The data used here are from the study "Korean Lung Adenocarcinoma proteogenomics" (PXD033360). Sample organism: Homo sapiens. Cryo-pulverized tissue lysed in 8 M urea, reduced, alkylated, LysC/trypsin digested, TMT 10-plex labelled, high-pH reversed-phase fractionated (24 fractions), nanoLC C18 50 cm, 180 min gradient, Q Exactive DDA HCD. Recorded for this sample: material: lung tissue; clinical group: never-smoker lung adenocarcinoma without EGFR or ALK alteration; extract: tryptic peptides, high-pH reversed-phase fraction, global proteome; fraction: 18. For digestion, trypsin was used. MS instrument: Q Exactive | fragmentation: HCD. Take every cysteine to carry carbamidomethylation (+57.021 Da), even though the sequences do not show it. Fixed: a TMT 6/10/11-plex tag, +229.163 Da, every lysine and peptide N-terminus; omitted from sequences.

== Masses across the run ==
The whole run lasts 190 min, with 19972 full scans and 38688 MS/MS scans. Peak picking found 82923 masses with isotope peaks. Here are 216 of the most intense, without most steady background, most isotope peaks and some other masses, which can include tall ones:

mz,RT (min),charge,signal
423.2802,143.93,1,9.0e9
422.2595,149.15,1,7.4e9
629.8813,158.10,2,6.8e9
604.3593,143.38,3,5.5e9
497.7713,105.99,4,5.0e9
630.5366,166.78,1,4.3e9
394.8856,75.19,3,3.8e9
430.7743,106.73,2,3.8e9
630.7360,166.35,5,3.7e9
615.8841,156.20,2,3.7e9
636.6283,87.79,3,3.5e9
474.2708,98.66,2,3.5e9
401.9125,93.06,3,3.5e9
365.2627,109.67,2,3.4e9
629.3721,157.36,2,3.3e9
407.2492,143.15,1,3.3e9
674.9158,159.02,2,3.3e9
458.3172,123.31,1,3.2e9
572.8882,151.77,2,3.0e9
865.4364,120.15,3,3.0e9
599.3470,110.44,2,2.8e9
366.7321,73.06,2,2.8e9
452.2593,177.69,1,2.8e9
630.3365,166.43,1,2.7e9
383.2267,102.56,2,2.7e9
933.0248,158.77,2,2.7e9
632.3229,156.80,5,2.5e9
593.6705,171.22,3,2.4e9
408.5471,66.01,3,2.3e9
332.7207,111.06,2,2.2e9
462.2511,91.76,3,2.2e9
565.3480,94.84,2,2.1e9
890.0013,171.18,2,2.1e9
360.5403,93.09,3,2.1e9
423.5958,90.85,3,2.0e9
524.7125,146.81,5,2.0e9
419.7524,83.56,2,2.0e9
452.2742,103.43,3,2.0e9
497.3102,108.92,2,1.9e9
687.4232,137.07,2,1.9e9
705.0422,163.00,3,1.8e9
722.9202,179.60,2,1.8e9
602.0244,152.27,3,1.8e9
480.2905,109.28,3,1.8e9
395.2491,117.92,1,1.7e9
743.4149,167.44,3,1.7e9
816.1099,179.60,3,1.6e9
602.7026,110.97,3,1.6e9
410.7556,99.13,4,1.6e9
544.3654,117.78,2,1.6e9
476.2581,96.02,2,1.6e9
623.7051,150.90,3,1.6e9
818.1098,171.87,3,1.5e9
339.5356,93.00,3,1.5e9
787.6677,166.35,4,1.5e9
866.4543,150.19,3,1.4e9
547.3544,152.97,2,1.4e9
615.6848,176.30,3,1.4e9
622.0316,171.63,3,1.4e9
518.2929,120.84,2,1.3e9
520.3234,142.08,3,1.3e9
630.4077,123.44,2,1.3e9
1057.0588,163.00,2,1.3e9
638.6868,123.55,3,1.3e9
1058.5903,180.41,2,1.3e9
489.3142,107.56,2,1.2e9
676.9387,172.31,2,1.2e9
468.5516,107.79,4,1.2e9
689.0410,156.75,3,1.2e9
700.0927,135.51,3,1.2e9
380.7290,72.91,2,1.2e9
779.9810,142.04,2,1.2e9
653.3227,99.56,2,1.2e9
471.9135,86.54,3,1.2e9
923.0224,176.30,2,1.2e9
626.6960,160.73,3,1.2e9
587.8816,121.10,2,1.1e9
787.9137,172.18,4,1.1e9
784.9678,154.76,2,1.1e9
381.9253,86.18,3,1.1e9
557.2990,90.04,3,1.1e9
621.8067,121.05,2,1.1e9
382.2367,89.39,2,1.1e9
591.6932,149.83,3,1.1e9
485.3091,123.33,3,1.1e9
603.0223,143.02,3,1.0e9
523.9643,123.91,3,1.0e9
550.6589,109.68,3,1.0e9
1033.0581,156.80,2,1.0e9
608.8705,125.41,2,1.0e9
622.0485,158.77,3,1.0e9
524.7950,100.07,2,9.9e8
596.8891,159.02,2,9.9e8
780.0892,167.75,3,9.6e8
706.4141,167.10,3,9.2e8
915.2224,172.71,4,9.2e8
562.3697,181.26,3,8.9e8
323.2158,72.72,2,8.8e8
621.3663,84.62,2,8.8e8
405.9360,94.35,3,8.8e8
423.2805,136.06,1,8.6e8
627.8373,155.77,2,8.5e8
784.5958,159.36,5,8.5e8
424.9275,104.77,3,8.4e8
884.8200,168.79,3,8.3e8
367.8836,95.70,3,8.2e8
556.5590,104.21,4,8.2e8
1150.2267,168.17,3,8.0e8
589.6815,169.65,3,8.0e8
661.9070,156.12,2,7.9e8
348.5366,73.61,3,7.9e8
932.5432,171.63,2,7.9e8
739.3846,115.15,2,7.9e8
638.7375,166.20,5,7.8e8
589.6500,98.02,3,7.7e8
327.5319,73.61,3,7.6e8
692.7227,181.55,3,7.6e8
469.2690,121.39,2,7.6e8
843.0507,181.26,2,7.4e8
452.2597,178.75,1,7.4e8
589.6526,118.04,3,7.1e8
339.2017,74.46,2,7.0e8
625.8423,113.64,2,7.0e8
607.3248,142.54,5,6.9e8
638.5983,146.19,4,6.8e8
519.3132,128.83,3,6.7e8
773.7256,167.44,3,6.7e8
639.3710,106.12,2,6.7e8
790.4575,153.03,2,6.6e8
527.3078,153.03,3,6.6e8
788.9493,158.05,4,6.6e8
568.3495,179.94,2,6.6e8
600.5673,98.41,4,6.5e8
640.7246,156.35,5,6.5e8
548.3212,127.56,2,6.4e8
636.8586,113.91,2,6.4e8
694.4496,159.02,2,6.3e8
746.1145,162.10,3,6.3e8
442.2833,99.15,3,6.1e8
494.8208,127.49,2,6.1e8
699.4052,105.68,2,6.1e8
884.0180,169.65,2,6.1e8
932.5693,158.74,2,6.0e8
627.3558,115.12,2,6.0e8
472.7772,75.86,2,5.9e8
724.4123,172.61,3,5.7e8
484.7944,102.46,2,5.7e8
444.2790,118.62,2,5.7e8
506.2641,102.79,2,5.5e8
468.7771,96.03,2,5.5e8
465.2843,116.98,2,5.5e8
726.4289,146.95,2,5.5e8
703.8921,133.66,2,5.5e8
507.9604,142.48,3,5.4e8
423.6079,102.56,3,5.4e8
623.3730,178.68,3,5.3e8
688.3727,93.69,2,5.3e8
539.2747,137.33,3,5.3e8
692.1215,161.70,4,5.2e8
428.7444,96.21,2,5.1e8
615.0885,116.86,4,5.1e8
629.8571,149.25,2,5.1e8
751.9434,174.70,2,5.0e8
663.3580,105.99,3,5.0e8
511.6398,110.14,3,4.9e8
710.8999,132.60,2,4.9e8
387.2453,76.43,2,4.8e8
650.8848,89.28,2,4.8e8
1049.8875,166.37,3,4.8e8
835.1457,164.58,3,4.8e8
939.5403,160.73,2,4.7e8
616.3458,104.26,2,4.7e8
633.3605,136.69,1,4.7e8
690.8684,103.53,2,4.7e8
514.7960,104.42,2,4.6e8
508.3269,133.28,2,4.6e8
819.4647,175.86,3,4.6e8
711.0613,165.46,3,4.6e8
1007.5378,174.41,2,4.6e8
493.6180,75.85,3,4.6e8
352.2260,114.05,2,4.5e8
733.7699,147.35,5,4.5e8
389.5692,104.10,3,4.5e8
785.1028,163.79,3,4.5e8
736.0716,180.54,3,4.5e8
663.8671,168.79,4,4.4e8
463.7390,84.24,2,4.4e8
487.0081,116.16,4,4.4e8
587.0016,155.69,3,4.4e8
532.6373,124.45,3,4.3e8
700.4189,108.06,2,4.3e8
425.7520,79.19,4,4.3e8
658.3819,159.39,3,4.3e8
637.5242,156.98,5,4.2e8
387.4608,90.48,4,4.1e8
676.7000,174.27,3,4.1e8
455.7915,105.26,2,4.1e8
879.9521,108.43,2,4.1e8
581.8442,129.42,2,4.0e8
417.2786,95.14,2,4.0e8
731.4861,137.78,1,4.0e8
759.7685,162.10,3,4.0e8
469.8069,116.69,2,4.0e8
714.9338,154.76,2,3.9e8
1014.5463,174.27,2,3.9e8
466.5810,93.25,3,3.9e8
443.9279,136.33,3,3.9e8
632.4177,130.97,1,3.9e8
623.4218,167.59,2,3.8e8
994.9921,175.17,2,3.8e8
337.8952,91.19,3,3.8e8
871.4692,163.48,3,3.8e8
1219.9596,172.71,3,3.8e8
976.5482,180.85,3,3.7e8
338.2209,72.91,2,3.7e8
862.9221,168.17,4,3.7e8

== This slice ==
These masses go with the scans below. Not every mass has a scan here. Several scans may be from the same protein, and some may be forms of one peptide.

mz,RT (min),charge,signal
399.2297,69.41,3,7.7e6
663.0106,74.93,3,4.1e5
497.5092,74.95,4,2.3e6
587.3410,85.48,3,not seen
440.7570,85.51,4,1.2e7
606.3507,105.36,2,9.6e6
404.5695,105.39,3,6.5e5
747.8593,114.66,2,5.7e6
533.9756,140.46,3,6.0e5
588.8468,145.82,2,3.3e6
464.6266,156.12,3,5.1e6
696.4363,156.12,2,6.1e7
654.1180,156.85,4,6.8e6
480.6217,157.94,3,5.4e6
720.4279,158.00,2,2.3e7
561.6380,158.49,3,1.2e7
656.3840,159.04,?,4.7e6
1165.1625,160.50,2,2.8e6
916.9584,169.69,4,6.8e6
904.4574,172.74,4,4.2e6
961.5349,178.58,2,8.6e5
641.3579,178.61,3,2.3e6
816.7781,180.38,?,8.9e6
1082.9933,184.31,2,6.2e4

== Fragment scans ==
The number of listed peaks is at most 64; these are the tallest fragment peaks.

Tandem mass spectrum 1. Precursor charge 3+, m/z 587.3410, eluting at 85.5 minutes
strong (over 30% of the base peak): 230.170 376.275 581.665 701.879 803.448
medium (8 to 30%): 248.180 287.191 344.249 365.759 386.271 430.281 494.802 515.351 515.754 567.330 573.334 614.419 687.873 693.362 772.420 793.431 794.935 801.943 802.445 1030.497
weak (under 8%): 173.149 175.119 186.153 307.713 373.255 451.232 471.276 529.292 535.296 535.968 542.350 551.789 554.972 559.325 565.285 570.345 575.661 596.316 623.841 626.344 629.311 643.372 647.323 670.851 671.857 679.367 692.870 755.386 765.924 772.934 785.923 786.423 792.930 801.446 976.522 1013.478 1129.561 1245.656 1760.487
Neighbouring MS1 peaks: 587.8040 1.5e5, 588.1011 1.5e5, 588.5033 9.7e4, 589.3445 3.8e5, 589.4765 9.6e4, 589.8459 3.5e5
Suggested sequence: RQEEEEVVRK (confidence 99%)
Protein: YTH domain-containing family protein 1 (YTHDF1, Q9BYJ9)
Fragment annotation: {"230.170": "cleaved tag", "307.713": "y3-17^2", "365.759": "y4^2", "376.275": "y1", "386.271": "b1", "430.281": "y5^2", "451.232": "b5^2", "494.802": "y6^2", "515.351": "y2-17", "515.754": "b6^2", "559.325": "y7^2", "565.285": "b7^2", "581.665": "p-17^3", "614.419": "y3-17", "623.841": "y8^2", "626.344": "b3-17", "643.372": "b3", "679.367": "y9-17^2", "687.873": "y9^2", "692.870": "b9^2", "755.386": "b4-17", "772.420": "b4", "1013.478": "b6-17", "1030.497": "b6", "1129.561": "b7"}

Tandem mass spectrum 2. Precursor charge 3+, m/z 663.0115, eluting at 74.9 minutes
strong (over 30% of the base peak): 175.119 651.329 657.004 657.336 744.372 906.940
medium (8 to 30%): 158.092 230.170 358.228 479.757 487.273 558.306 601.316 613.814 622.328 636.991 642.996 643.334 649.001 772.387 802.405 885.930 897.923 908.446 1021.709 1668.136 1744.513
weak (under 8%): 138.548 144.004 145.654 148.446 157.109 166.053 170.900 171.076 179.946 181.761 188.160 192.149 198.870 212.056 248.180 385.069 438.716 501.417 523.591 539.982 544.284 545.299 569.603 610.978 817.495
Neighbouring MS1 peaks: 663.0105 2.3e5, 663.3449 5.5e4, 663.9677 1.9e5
Suggested sequence: QEAADRERQEELQR (confidence 99%)
Protein: Protein Hook homolog 2 (HOOK2, Q96ED9)
Fragment annotation: {"157.109": "y1-18", "158.092": "y1-17", "175.119": "y1", "230.170": "cleaved tag", "358.228": "b1", "479.757": "y7^2", "487.273": "b2", "544.284": "y8^2", "545.299": "y4", "558.306": "b3", "613.814": "y9-17^2", "622.328": "y9^2", "657.004": "p-18^3", "657.336": "b9^2", "744.372": "b5", "802.405": "y6", "906.940": "b13^2"}

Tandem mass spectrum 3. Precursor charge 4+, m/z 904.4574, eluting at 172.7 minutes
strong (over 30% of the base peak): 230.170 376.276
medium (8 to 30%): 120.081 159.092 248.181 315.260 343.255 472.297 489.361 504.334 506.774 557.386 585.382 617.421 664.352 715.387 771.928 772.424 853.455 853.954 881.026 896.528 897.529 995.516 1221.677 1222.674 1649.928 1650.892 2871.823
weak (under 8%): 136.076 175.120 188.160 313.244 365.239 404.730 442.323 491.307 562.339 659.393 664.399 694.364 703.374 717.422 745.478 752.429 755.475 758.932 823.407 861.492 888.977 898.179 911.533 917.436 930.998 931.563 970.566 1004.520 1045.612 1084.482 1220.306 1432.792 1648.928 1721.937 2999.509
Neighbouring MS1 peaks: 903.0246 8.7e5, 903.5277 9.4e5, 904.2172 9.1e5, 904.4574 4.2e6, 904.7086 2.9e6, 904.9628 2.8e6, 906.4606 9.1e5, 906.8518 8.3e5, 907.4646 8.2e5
Suggested sequence: none found

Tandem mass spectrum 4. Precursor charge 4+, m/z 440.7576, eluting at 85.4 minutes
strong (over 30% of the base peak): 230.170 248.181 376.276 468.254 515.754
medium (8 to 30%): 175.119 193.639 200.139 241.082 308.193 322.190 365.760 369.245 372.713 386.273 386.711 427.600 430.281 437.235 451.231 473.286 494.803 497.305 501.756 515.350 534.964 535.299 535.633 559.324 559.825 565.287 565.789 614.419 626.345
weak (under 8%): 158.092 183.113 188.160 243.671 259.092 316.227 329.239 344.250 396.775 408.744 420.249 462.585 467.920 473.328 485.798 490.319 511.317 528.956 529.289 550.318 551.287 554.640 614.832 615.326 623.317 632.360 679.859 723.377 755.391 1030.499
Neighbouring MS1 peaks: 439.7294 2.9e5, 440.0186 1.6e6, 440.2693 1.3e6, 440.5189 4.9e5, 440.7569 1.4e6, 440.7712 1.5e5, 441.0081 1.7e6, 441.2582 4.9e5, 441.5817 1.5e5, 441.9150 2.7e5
Same neutral mass as scan 1, in a different charge state and at about the same time. Recurring here: that scan's b6, b6^2, b7^2, y1, y4^2, y5^2, y6^2 and y7^2.
Suggested sequence: RQEEEEVVRK (confidence 99%)
Protein: YTH domain-containing family protein 1 (YTHDF1, Q9BYJ9)
Fragment annotation: {"193.639": "b1^2", "230.170": "cleaved tag", "316.227": "y3^2", "322.190": "b3^2", "365.760": "y4^2", "376.276": "y1", "386.273": "b1", "386.711": "b4^2", "430.281": "y5^2", "451.231": "b5^2", "485.798": "y6-18^2", "494.803": "y6^2", "497.305": "b2-17", "515.350": "y2-17", "515.754": "b6^2", "550.318": "y7-18^2", "559.324": "y7^2", "559.825": "y7^2 iso1", "565.287": "b7^2", "565.789": "b7^2 iso1", "614.419": "y3-17", "626.345": "b3-17", "755.391": "b4-17", "1030.499": "b6"}

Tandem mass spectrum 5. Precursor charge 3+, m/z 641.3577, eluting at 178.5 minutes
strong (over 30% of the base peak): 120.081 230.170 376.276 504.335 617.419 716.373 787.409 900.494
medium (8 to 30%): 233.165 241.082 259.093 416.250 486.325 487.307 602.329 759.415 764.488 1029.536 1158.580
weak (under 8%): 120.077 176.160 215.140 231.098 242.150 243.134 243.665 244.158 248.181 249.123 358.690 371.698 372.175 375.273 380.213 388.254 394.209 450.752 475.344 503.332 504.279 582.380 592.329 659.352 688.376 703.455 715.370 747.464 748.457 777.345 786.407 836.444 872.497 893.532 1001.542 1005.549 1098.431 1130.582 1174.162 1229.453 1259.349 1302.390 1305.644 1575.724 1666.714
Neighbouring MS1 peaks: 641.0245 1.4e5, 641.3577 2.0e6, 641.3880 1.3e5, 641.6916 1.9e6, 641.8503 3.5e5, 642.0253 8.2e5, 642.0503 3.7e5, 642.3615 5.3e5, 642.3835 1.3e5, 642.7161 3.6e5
Suggested sequence: WWGGAIEEFIQK (confidence 99%)
Protein: Phospholipase D1 (PLD1, Q13393)
Fragment annotation: {"120.081": "Imm-F", "215.140": "int. IE-28", "230.170": "cleaved tag", "231.098": "int. EE-28", "241.082": "int. EE-18", "242.150": "int. IQ", "243.134": "int. IE", "244.158": "y2-17^2", "259.093": "int. EE", "372.175": "int. IEE", "376.276": "y1", "388.254": "a1", "416.250": "b1", "486.325": "y2-18", "487.307": "y2-17", "504.335": "y2", "602.329": "b2", "617.419": "y3", "659.352": "b3", "688.376": "a4", "716.373": "b4", "747.464": "y4-17", "759.415": "a5", "764.488": "y4", "787.409": "b5", "872.497": "a6", "893.532": "y5", "900.494": "b6", "1001.542": "a7", "1005.549": "y6-17", "1029.536": "b7", "1130.582": "a8", "1158.580": "b8", "1305.644": "b9"}

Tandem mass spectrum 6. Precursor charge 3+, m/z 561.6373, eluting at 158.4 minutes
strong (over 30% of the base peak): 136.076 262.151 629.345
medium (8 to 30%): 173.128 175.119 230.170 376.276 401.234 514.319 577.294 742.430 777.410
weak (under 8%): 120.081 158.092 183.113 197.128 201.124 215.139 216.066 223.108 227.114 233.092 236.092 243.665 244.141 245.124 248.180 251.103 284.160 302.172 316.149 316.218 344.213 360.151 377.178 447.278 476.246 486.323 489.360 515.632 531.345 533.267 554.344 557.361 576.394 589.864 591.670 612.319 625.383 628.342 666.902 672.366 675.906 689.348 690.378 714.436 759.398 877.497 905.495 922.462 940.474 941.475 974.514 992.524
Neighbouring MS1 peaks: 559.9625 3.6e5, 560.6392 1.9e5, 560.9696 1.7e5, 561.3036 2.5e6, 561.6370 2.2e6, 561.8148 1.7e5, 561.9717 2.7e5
Suggested sequence: NGIDIYSLTVDSR with an M+1 precursor (confidence 99%)
Protein: Inter-alpha-trypsin inhibitor heavy chain H4 (ITIH4, Q14624)
Fragment annotation: {"136.076": "Imm-Y", "158.092": "y1-17", "173.128": "int. SL-28", "175.119": "y1", "183.113": "int. SL-18", "197.128": "int. LT-18", "201.124": "int. SL", "215.139": "int. LT", "223.108": "int. YS-28", "230.170": "cleaved tag", "233.092": "int. YS-18", "244.141": "y2-18", "245.124": "y2-17", "251.103": "int. YS", "262.151": "y2", "284.160": "int. SLT-18", "302.172": "int. SLT", "316.149": "int. TVD", "316.218": "a1", "344.213": "b1", "360.151": "y3-17", "377.178": "y3", "401.234": "b2", "476.246": "y4", "486.323": "a3", "514.319": "b3", "577.294": "y5", "612.319": "b4-17", "629.345": "b4", "672.366": "y6-18", "690.378": "y6", "714.436": "a5", "742.430": "b5", "759.398": "y7-18", "777.410": "y7", "877.497": "a6", "905.495": "b6", "922.462": "y8-18", "940.474": "y8", "941.475": "y8 iso1", "974.514": "b7-18", "992.524": "b7"}

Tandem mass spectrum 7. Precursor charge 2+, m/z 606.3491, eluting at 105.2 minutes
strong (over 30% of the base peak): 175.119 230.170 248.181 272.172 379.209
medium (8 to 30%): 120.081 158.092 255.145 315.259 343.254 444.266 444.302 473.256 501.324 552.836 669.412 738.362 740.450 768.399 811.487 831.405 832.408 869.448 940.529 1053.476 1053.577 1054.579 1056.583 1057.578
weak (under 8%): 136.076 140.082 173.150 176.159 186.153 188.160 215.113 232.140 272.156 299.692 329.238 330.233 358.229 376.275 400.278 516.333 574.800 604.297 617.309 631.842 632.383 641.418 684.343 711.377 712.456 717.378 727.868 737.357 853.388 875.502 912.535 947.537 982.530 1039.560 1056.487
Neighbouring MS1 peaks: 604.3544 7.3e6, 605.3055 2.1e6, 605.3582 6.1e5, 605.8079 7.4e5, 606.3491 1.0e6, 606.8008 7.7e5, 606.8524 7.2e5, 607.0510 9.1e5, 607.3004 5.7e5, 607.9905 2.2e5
Suggested sequence: LTGPAAAEPR (confidence 99%)
Protein: Lysophosphatidylserine lipase ABHD12 (ABHD12, Q8N2K0)
Fragment annotation: {"158.092": "y1-17", "175.119": "y1", "230.170": "cleaved tag", "255.145": "y2-17", "272.172": "y2", "315.259": "a1", "343.254": "b1", "444.302": "b2", "501.324": "b3", "641.418": "a5", "669.412": "b5", "711.377": "y7", "712.456": "a6", "740.450": "b6", "768.399": "y8", "811.487": "b7", "869.448": "y9", "912.535": "a8", "940.529": "b8"}

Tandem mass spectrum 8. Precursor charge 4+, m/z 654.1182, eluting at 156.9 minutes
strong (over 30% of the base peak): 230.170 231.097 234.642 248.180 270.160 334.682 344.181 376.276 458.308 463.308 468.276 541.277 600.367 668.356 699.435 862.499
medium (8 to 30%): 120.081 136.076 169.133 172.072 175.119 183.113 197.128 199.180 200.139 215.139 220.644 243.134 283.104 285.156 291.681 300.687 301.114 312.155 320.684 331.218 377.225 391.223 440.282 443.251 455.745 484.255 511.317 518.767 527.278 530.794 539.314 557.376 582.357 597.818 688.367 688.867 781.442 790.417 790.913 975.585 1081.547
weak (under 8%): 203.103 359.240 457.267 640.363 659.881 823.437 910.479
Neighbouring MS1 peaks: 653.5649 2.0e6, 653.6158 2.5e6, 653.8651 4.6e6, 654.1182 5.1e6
Suggested sequence: THAELEGNLVTELIYVHSK with an M+2 precursor (confidence 99%)
Protein: Phospholipase D1 (PLD1, Q13393)
Fragment annotation: {"136.076": "Imm-Y", "172.072": "int. GN", "203.103": "int. TE-28", "215.139": "int. EL-28", "230.170": "cleaved tag", "231.097": "int. TE", "234.642": "b2^2", "243.134": "int. EL", "270.160": "b3^2", "283.104": "int. EGN-18", "285.156": "int. GNL", "291.681": "y3-18^2", "300.687": "y3^2", "301.114": "int. EGN", "331.218": "b1", "334.682": "b4^2", "344.181": "int. TEL", "376.276": "y1", "391.223": "b5^2", "440.282": "a2", "443.251": "int. LVTE", "455.745": "b6^2", "457.267": "int. TELI", "463.308": "y2", "468.276": "b2", "484.255": "b7^2", "511.317": "a3", "539.314": "b3", "541.277": "b8^2", "582.357": "y3-18", "597.818": "b9^2", "600.367": "y3", "640.363": "a4", "659.881": "y9^2", "668.356": "b4", "688.867": "b11-18^2", "699.435": "y4", "781.442": "b5", "862.499": "y5", "910.479": "b6", "975.585": "y6", "1081.547": "b8"}

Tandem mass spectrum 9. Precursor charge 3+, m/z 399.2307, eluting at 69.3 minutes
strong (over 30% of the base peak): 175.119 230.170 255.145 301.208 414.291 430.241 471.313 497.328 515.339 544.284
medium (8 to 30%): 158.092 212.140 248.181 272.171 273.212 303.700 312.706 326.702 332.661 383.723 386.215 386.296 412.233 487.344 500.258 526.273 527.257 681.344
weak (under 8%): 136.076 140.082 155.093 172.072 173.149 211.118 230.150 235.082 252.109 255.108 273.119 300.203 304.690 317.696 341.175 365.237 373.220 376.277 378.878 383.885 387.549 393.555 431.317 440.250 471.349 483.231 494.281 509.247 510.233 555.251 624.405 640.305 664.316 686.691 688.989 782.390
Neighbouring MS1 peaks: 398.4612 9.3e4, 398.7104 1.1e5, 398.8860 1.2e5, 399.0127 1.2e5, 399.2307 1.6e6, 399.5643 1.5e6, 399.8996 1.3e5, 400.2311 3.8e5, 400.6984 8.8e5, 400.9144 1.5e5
Suggested sequence: ALTHNGTPR (confidence 99%)
Protein: Ras-related GTP-binding protein C (RRAGC, Q9HB90)
Fragment annotation: {"158.092": "y1-17", "172.072": "int. NG", "175.119": "y1", "230.170": "cleaved tag", "252.109": "int. HN", "255.108": "int. NGT-18", "255.145": "y2-17", "272.171": "y2", "273.119": "int. NGT", "273.212": "a1", "301.208": "b1", "317.696": "b4-18^2", "326.702": "b4^2", "332.661": "y6-17^2", "341.175": "y6^2", "373.220": "y3", "383.723": "b5^2", "386.296": "a2", "393.555": "p-17^3", "412.233": "b6^2", "414.291": "b2", "430.241": "y4", "487.344": "a3", "497.328": "b3-18", "515.339": "b3", "526.273": "y5-18", "527.257": "y5-17", "544.284": "y5", "664.316": "y6-17", "681.344": "y6", "782.390": "y7"}

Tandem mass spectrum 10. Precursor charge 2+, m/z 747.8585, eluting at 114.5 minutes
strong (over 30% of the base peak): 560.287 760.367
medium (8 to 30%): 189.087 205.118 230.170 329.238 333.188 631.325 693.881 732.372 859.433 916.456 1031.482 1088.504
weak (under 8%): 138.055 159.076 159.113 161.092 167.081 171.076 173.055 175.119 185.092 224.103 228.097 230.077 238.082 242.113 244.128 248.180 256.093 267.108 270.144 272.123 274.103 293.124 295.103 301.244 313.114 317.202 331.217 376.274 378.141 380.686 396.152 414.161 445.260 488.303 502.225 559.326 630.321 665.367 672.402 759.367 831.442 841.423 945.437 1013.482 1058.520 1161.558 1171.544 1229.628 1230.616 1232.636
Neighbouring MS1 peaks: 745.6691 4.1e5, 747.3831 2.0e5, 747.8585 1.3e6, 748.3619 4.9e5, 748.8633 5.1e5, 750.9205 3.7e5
Suggested sequence: SQDAEVGDGTTSV (confidence 99%)
Protein: T-complex protein 1 subunit eta (CCT7, Q99832)
Fragment annotation: {"159.076": "int. GT", "161.092": "int. TS-28", "171.076": "int. TS-18", "173.055": "int. GD", "189.087": "int. TS", "205.118": "y2", "230.077": "int. GDG", "230.170": "cleaved tag", "256.093": "int. DGT-18", "272.123": "int. VGD", "274.103": "int. DGT", "317.202": "b1", "445.260": "b2", "560.287": "b3", "631.325": "b4", "732.372": "a5", "760.367": "b5", "831.442": "a6", "841.423": "b6-18", "859.433": "b6", "916.456": "b7", "1013.482": "b8-18", "1031.482": "b8", "1088.504": "b9", "1171.544": "b10-18"}

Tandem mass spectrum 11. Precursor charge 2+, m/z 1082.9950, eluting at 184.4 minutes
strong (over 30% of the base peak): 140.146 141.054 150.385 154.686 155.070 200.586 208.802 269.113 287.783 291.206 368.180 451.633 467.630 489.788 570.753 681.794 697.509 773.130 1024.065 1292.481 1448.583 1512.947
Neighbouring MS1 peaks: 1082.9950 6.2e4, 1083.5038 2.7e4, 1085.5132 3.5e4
Suggested sequence: not identified

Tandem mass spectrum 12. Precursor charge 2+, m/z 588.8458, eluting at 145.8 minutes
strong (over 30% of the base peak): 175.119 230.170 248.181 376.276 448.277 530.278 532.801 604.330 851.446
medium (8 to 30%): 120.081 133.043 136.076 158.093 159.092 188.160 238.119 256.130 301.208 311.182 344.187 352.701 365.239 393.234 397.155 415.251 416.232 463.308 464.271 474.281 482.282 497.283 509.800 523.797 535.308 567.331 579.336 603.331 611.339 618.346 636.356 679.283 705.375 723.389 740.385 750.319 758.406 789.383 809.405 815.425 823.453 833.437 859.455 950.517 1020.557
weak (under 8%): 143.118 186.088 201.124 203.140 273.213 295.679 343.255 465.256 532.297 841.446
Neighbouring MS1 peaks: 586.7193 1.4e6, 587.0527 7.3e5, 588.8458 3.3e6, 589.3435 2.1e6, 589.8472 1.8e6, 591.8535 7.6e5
Suggested sequence: none found

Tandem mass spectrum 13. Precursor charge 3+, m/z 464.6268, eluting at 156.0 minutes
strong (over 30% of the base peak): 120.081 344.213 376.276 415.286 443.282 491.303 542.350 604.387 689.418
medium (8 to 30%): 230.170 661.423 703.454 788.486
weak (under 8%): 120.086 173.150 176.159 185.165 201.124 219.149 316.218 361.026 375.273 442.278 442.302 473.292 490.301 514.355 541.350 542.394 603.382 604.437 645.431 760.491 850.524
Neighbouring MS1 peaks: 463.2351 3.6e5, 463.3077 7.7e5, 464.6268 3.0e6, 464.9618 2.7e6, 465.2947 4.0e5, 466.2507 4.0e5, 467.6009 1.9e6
Suggested sequence: NVVFVIDK (confidence 99%)
Protein: Inter-alpha-trypsin inhibitor heavy chain H4 (ITIH4, Q14624)
Fragment annotation: {"120.081": "Imm-F", "230.170": "cleaved tag", "316.218": "a1", "344.213": "b1", "376.276": "y1", "415.286": "a2", "443.282": "b2", "473.292": "y2-18", "491.303": "y2", "514.355": "a3", "542.350": "b3", "604.387": "y3", "661.423": "a4", "689.418": "b4", "703.454": "y4", "760.491": "a5", "788.486": "b5", "850.524": "y5"}

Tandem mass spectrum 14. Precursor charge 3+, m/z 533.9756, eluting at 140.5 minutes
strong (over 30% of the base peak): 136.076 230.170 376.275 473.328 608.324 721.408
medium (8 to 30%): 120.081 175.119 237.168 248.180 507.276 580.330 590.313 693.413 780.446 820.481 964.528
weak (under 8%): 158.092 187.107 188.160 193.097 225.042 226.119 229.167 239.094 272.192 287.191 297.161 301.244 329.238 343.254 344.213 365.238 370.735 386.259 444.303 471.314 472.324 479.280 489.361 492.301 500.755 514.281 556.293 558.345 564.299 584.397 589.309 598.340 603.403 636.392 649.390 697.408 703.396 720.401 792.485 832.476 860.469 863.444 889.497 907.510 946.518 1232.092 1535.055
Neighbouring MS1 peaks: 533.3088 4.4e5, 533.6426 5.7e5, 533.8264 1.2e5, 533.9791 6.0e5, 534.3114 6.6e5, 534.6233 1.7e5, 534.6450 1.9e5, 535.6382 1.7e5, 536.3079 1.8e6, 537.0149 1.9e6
Suggested sequence: GGYTLVSGYPK (confidence 99%)
Protein: Hemopexin (HPX, P02790)
Fragment annotation: {"136.076": "Imm-Y", "187.107": "int. VS", "230.170": "cleaved tag", "237.168": "y2^2", "287.191": "b1", "344.213": "b2", "376.275": "y1", "473.328": "y2", "479.280": "a3", "507.276": "b3", "580.330": "a4", "590.313": "b4-18", "608.324": "b4", "636.392": "y3", "693.413": "y4", "703.396": "b5-18", "721.408": "b5", "780.446": "y5", "792.485": "a6", "820.481": "b6", "889.497": "b7-18", "907.510": "b7", "946.518": "b8-18", "964.528": "b8"}

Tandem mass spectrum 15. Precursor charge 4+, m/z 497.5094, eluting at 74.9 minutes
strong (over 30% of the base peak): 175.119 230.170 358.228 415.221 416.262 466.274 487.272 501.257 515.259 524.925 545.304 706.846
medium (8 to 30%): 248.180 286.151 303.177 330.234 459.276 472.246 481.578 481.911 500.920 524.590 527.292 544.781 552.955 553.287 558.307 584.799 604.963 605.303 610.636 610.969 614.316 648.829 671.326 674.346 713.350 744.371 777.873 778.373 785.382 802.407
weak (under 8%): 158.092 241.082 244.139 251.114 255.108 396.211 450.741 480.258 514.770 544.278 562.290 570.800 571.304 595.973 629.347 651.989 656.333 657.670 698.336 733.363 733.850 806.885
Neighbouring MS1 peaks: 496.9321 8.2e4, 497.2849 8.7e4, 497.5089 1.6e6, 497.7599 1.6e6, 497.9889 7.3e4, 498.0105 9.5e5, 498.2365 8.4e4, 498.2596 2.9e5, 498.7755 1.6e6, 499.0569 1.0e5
The same neutral mass as scan 2, in a different charge state and at about the same time. The peaks in common include scan 2's b1, b2, b3, b5, y1, y4, y6 and y8^2.
Suggested sequence: QEAADRERQEELQR (confidence 99%)
Protein: Protein Hook homolog 2 (HOOK2, Q96ED9)
Fragment annotation: {"158.092": "y1-17", "175.119": "y1", "230.170": "cleaved tag", "286.151": "y2-17", "303.177": "y2", "330.234": "a1", "358.228": "b1", "415.221": "y9^3", "416.262": "y3", "450.741": "b6^2", "459.276": "a2", "481.578": "b10^3", "481.911": "b10^3 iso1", "487.272": "b2", "500.920": "y12^3", "501.257": "y12^3 iso1", "515.259": "b7^2", "524.590": "b11^3", "524.925": "b11^3 iso1", "527.292": "y4-18", "544.278": "y8^2", "545.304": "y4", "558.307": "b3", "562.290": "b12^3", "584.799": "b8-17^2", "629.347": "b4", "648.829": "b9-17^2", "656.333": "y5-18", "671.326": "y10-17^2", "674.346": "y5", "706.846": "y11-17^2", "713.350": "b10-17^2", "744.371": "b5", "777.873": "b11-17^2", "778.373": "b11-17^2 iso1", "785.382": "y6-17", "802.407": "y6", "806.885": "y13-17^2"}

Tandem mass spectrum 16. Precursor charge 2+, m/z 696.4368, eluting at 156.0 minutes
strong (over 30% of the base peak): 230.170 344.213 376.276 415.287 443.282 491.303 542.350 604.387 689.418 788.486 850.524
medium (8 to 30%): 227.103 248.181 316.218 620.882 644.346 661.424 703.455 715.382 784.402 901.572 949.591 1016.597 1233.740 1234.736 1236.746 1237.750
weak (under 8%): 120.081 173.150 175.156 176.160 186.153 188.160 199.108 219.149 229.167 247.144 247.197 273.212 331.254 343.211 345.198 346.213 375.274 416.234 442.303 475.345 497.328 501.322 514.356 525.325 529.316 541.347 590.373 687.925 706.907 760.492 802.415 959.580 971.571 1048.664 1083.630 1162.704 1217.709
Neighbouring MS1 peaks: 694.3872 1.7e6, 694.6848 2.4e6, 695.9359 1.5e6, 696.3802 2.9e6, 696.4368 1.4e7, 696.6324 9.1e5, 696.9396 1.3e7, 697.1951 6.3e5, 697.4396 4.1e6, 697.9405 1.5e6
Same neutral mass as scan 13, in a different charge state and at about the same time. The peaks in common include scan 13's b3, b4, b5, y1, y2, y3, y4 and y5.
Suggested sequence: NVVFVIDK (confidence 99%)
Protein: Inter-alpha-trypsin inhibitor heavy chain H4 (ITIH4, Q14624)
Fragment annotation: {"120.081": "Imm-F", "219.149": "int. VF-28", "230.170": "cleaved tag", "247.144": "int. VF", "316.218": "a1", "344.213": "b1", "346.213": "int. VVF", "376.276": "y1", "415.287": "a2", "443.282": "b2", "491.303": "y2", "514.356": "a3", "525.325": "b3-17", "542.350": "b3", "604.387": "y3", "661.424": "a4", "687.925": "p-17^2", "689.418": "b4", "703.455": "y4", "760.492": "a5", "788.486": "b5", "850.524": "y5", "901.572": "b6", "949.591": "y6", "1016.597": "b7", "1048.664": "y7"}

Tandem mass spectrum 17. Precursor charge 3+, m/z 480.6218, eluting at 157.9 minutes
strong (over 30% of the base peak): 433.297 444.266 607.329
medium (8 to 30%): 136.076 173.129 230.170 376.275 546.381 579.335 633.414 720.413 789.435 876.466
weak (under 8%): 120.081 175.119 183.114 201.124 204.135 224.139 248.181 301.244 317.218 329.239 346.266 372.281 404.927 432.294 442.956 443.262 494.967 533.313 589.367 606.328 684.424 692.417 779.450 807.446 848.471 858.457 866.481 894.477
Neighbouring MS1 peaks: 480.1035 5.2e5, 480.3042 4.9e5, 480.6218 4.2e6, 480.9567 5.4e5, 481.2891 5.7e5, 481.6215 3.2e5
Suggested sequence: VDYLSSLGK (confidence 99%)
Protein: Flotillin-2 (FLOT2, Q14254)
Fragment annotation: {"136.076": "Imm-Y", "173.129": "int. LS-28", "183.114": "int. LS-18", "201.124": "int. LS", "230.170": "cleaved tag", "301.244": "a1", "329.239": "b1", "376.275": "y1", "433.297": "y2", "444.266": "b2", "546.381": "y3", "579.335": "a3", "607.329": "b3", "633.414": "y4", "692.417": "a4", "720.413": "b4", "779.450": "a5", "789.435": "b5-18", "807.446": "b5", "866.481": "a6", "876.466": "b6-18", "894.477": "b6"}

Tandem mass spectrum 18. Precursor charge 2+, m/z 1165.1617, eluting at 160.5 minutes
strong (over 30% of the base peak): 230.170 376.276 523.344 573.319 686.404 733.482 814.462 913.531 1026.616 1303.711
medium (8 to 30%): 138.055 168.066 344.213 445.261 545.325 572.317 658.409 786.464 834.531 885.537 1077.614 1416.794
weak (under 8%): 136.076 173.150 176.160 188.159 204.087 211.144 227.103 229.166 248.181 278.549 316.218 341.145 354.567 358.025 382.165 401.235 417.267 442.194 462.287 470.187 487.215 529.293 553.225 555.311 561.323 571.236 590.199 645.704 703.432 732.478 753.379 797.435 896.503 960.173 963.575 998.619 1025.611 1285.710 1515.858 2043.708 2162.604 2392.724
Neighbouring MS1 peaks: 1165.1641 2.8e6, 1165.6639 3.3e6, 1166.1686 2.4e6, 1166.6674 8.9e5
Suggested sequence: NTQIQVLPEGGETPIFK (confidence 99%)
Protein: Scinderin (SCIN, Q9Y6U3)
Fragment annotation: {"211.144": "int. LP", "227.103": "int. PE", "230.170": "cleaved tag", "316.218": "a1", "341.145": "int. PEGG", "344.213": "b1", "376.276": "y1", "417.267": "a2", "445.261": "b2", "470.187": "int. PEGGE", "523.344": "y2", "545.325": "a3", "555.311": "b3-18", "571.236": "int. PEGGET", "573.319": "b3", "658.409": "a4", "686.404": "b4", "733.482": "y4", "786.464": "a5", "797.435": "b5-17", "814.462": "b5", "834.531": "y5", "885.537": "a6", "896.503": "b6-17", "913.531": "b6", "963.575": "y6", "998.619": "a7", "1026.616": "b7", "1077.614": "y8", "1285.710": "y10-18", "1303.711": "y10", "1416.794": "y11", "1515.858": "y12"}

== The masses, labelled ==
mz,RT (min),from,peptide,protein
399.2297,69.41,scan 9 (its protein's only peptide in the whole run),ALTHNGTPR,RRAGC (rests on one peptide)
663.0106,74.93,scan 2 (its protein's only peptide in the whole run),QEAADRERQEELQR,HOOK2 (rests on one peptide)
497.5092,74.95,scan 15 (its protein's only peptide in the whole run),QEAADRERQEELQR,HOOK2 (rests on one peptide)
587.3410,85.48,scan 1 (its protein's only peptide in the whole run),RQEEEEVVRK,YTHDF1 (rests on one peptide)
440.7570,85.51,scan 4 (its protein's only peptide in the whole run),RQEEEEVVRK,YTHDF1 (rests on one peptide)
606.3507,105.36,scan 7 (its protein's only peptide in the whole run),LTGPAAAEPR,ABHD12 (rests on one peptide)
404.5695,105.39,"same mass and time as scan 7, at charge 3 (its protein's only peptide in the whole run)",LTGPAAAEPR,ABHD12 (rests on one peptide)
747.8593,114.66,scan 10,SQDAEVGDGTTSV,CCT7
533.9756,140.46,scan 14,GGYTLVSGYPK,HPX
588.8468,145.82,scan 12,unassigned,-
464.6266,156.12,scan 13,NVVFVIDK,ITIH4
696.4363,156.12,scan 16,NVVFVIDK,ITIH4
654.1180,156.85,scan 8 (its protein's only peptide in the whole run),THAELEGNLVTELIYVHSK with an M+2 precursor,PLD1 (rests on one peptide)
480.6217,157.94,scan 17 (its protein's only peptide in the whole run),VDYLSSLGK,FLOT2 (rests on one peptide)
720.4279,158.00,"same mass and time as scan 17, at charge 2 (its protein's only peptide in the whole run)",VDYLSSLGK,FLOT2 (rests on one peptide)
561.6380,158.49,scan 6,NGIDIYSLTVDSR with an M+1 precursor,ITIH4
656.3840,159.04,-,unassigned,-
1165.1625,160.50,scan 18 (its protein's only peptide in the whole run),NTQIQVLPEGGETPIFK,SCIN (rests on one peptide)
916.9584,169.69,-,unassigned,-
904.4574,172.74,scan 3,unassigned,-
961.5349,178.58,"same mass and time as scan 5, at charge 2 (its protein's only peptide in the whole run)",WWGGAIEEFIQK,PLD1 (rests on one peptide)
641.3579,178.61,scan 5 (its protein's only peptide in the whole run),WWGGAIEEFIQK,PLD1 (rests on one peptide)
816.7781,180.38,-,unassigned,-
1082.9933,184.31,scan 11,unassigned,-

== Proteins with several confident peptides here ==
- Scans 5 and 8: 2 peptides of Phospholipase D1 (PLD1, Q13393). These scans cover residues 318-329 and 880-898 of its 1074 residues.
- Scans 6, 13 and 16: 2 peptides of Inter-alpha-trypsin inhibitor heavy chain H4 (ITIH4, Q14624). These scans cover residues 31-43 and 274-281 of its 930 residues.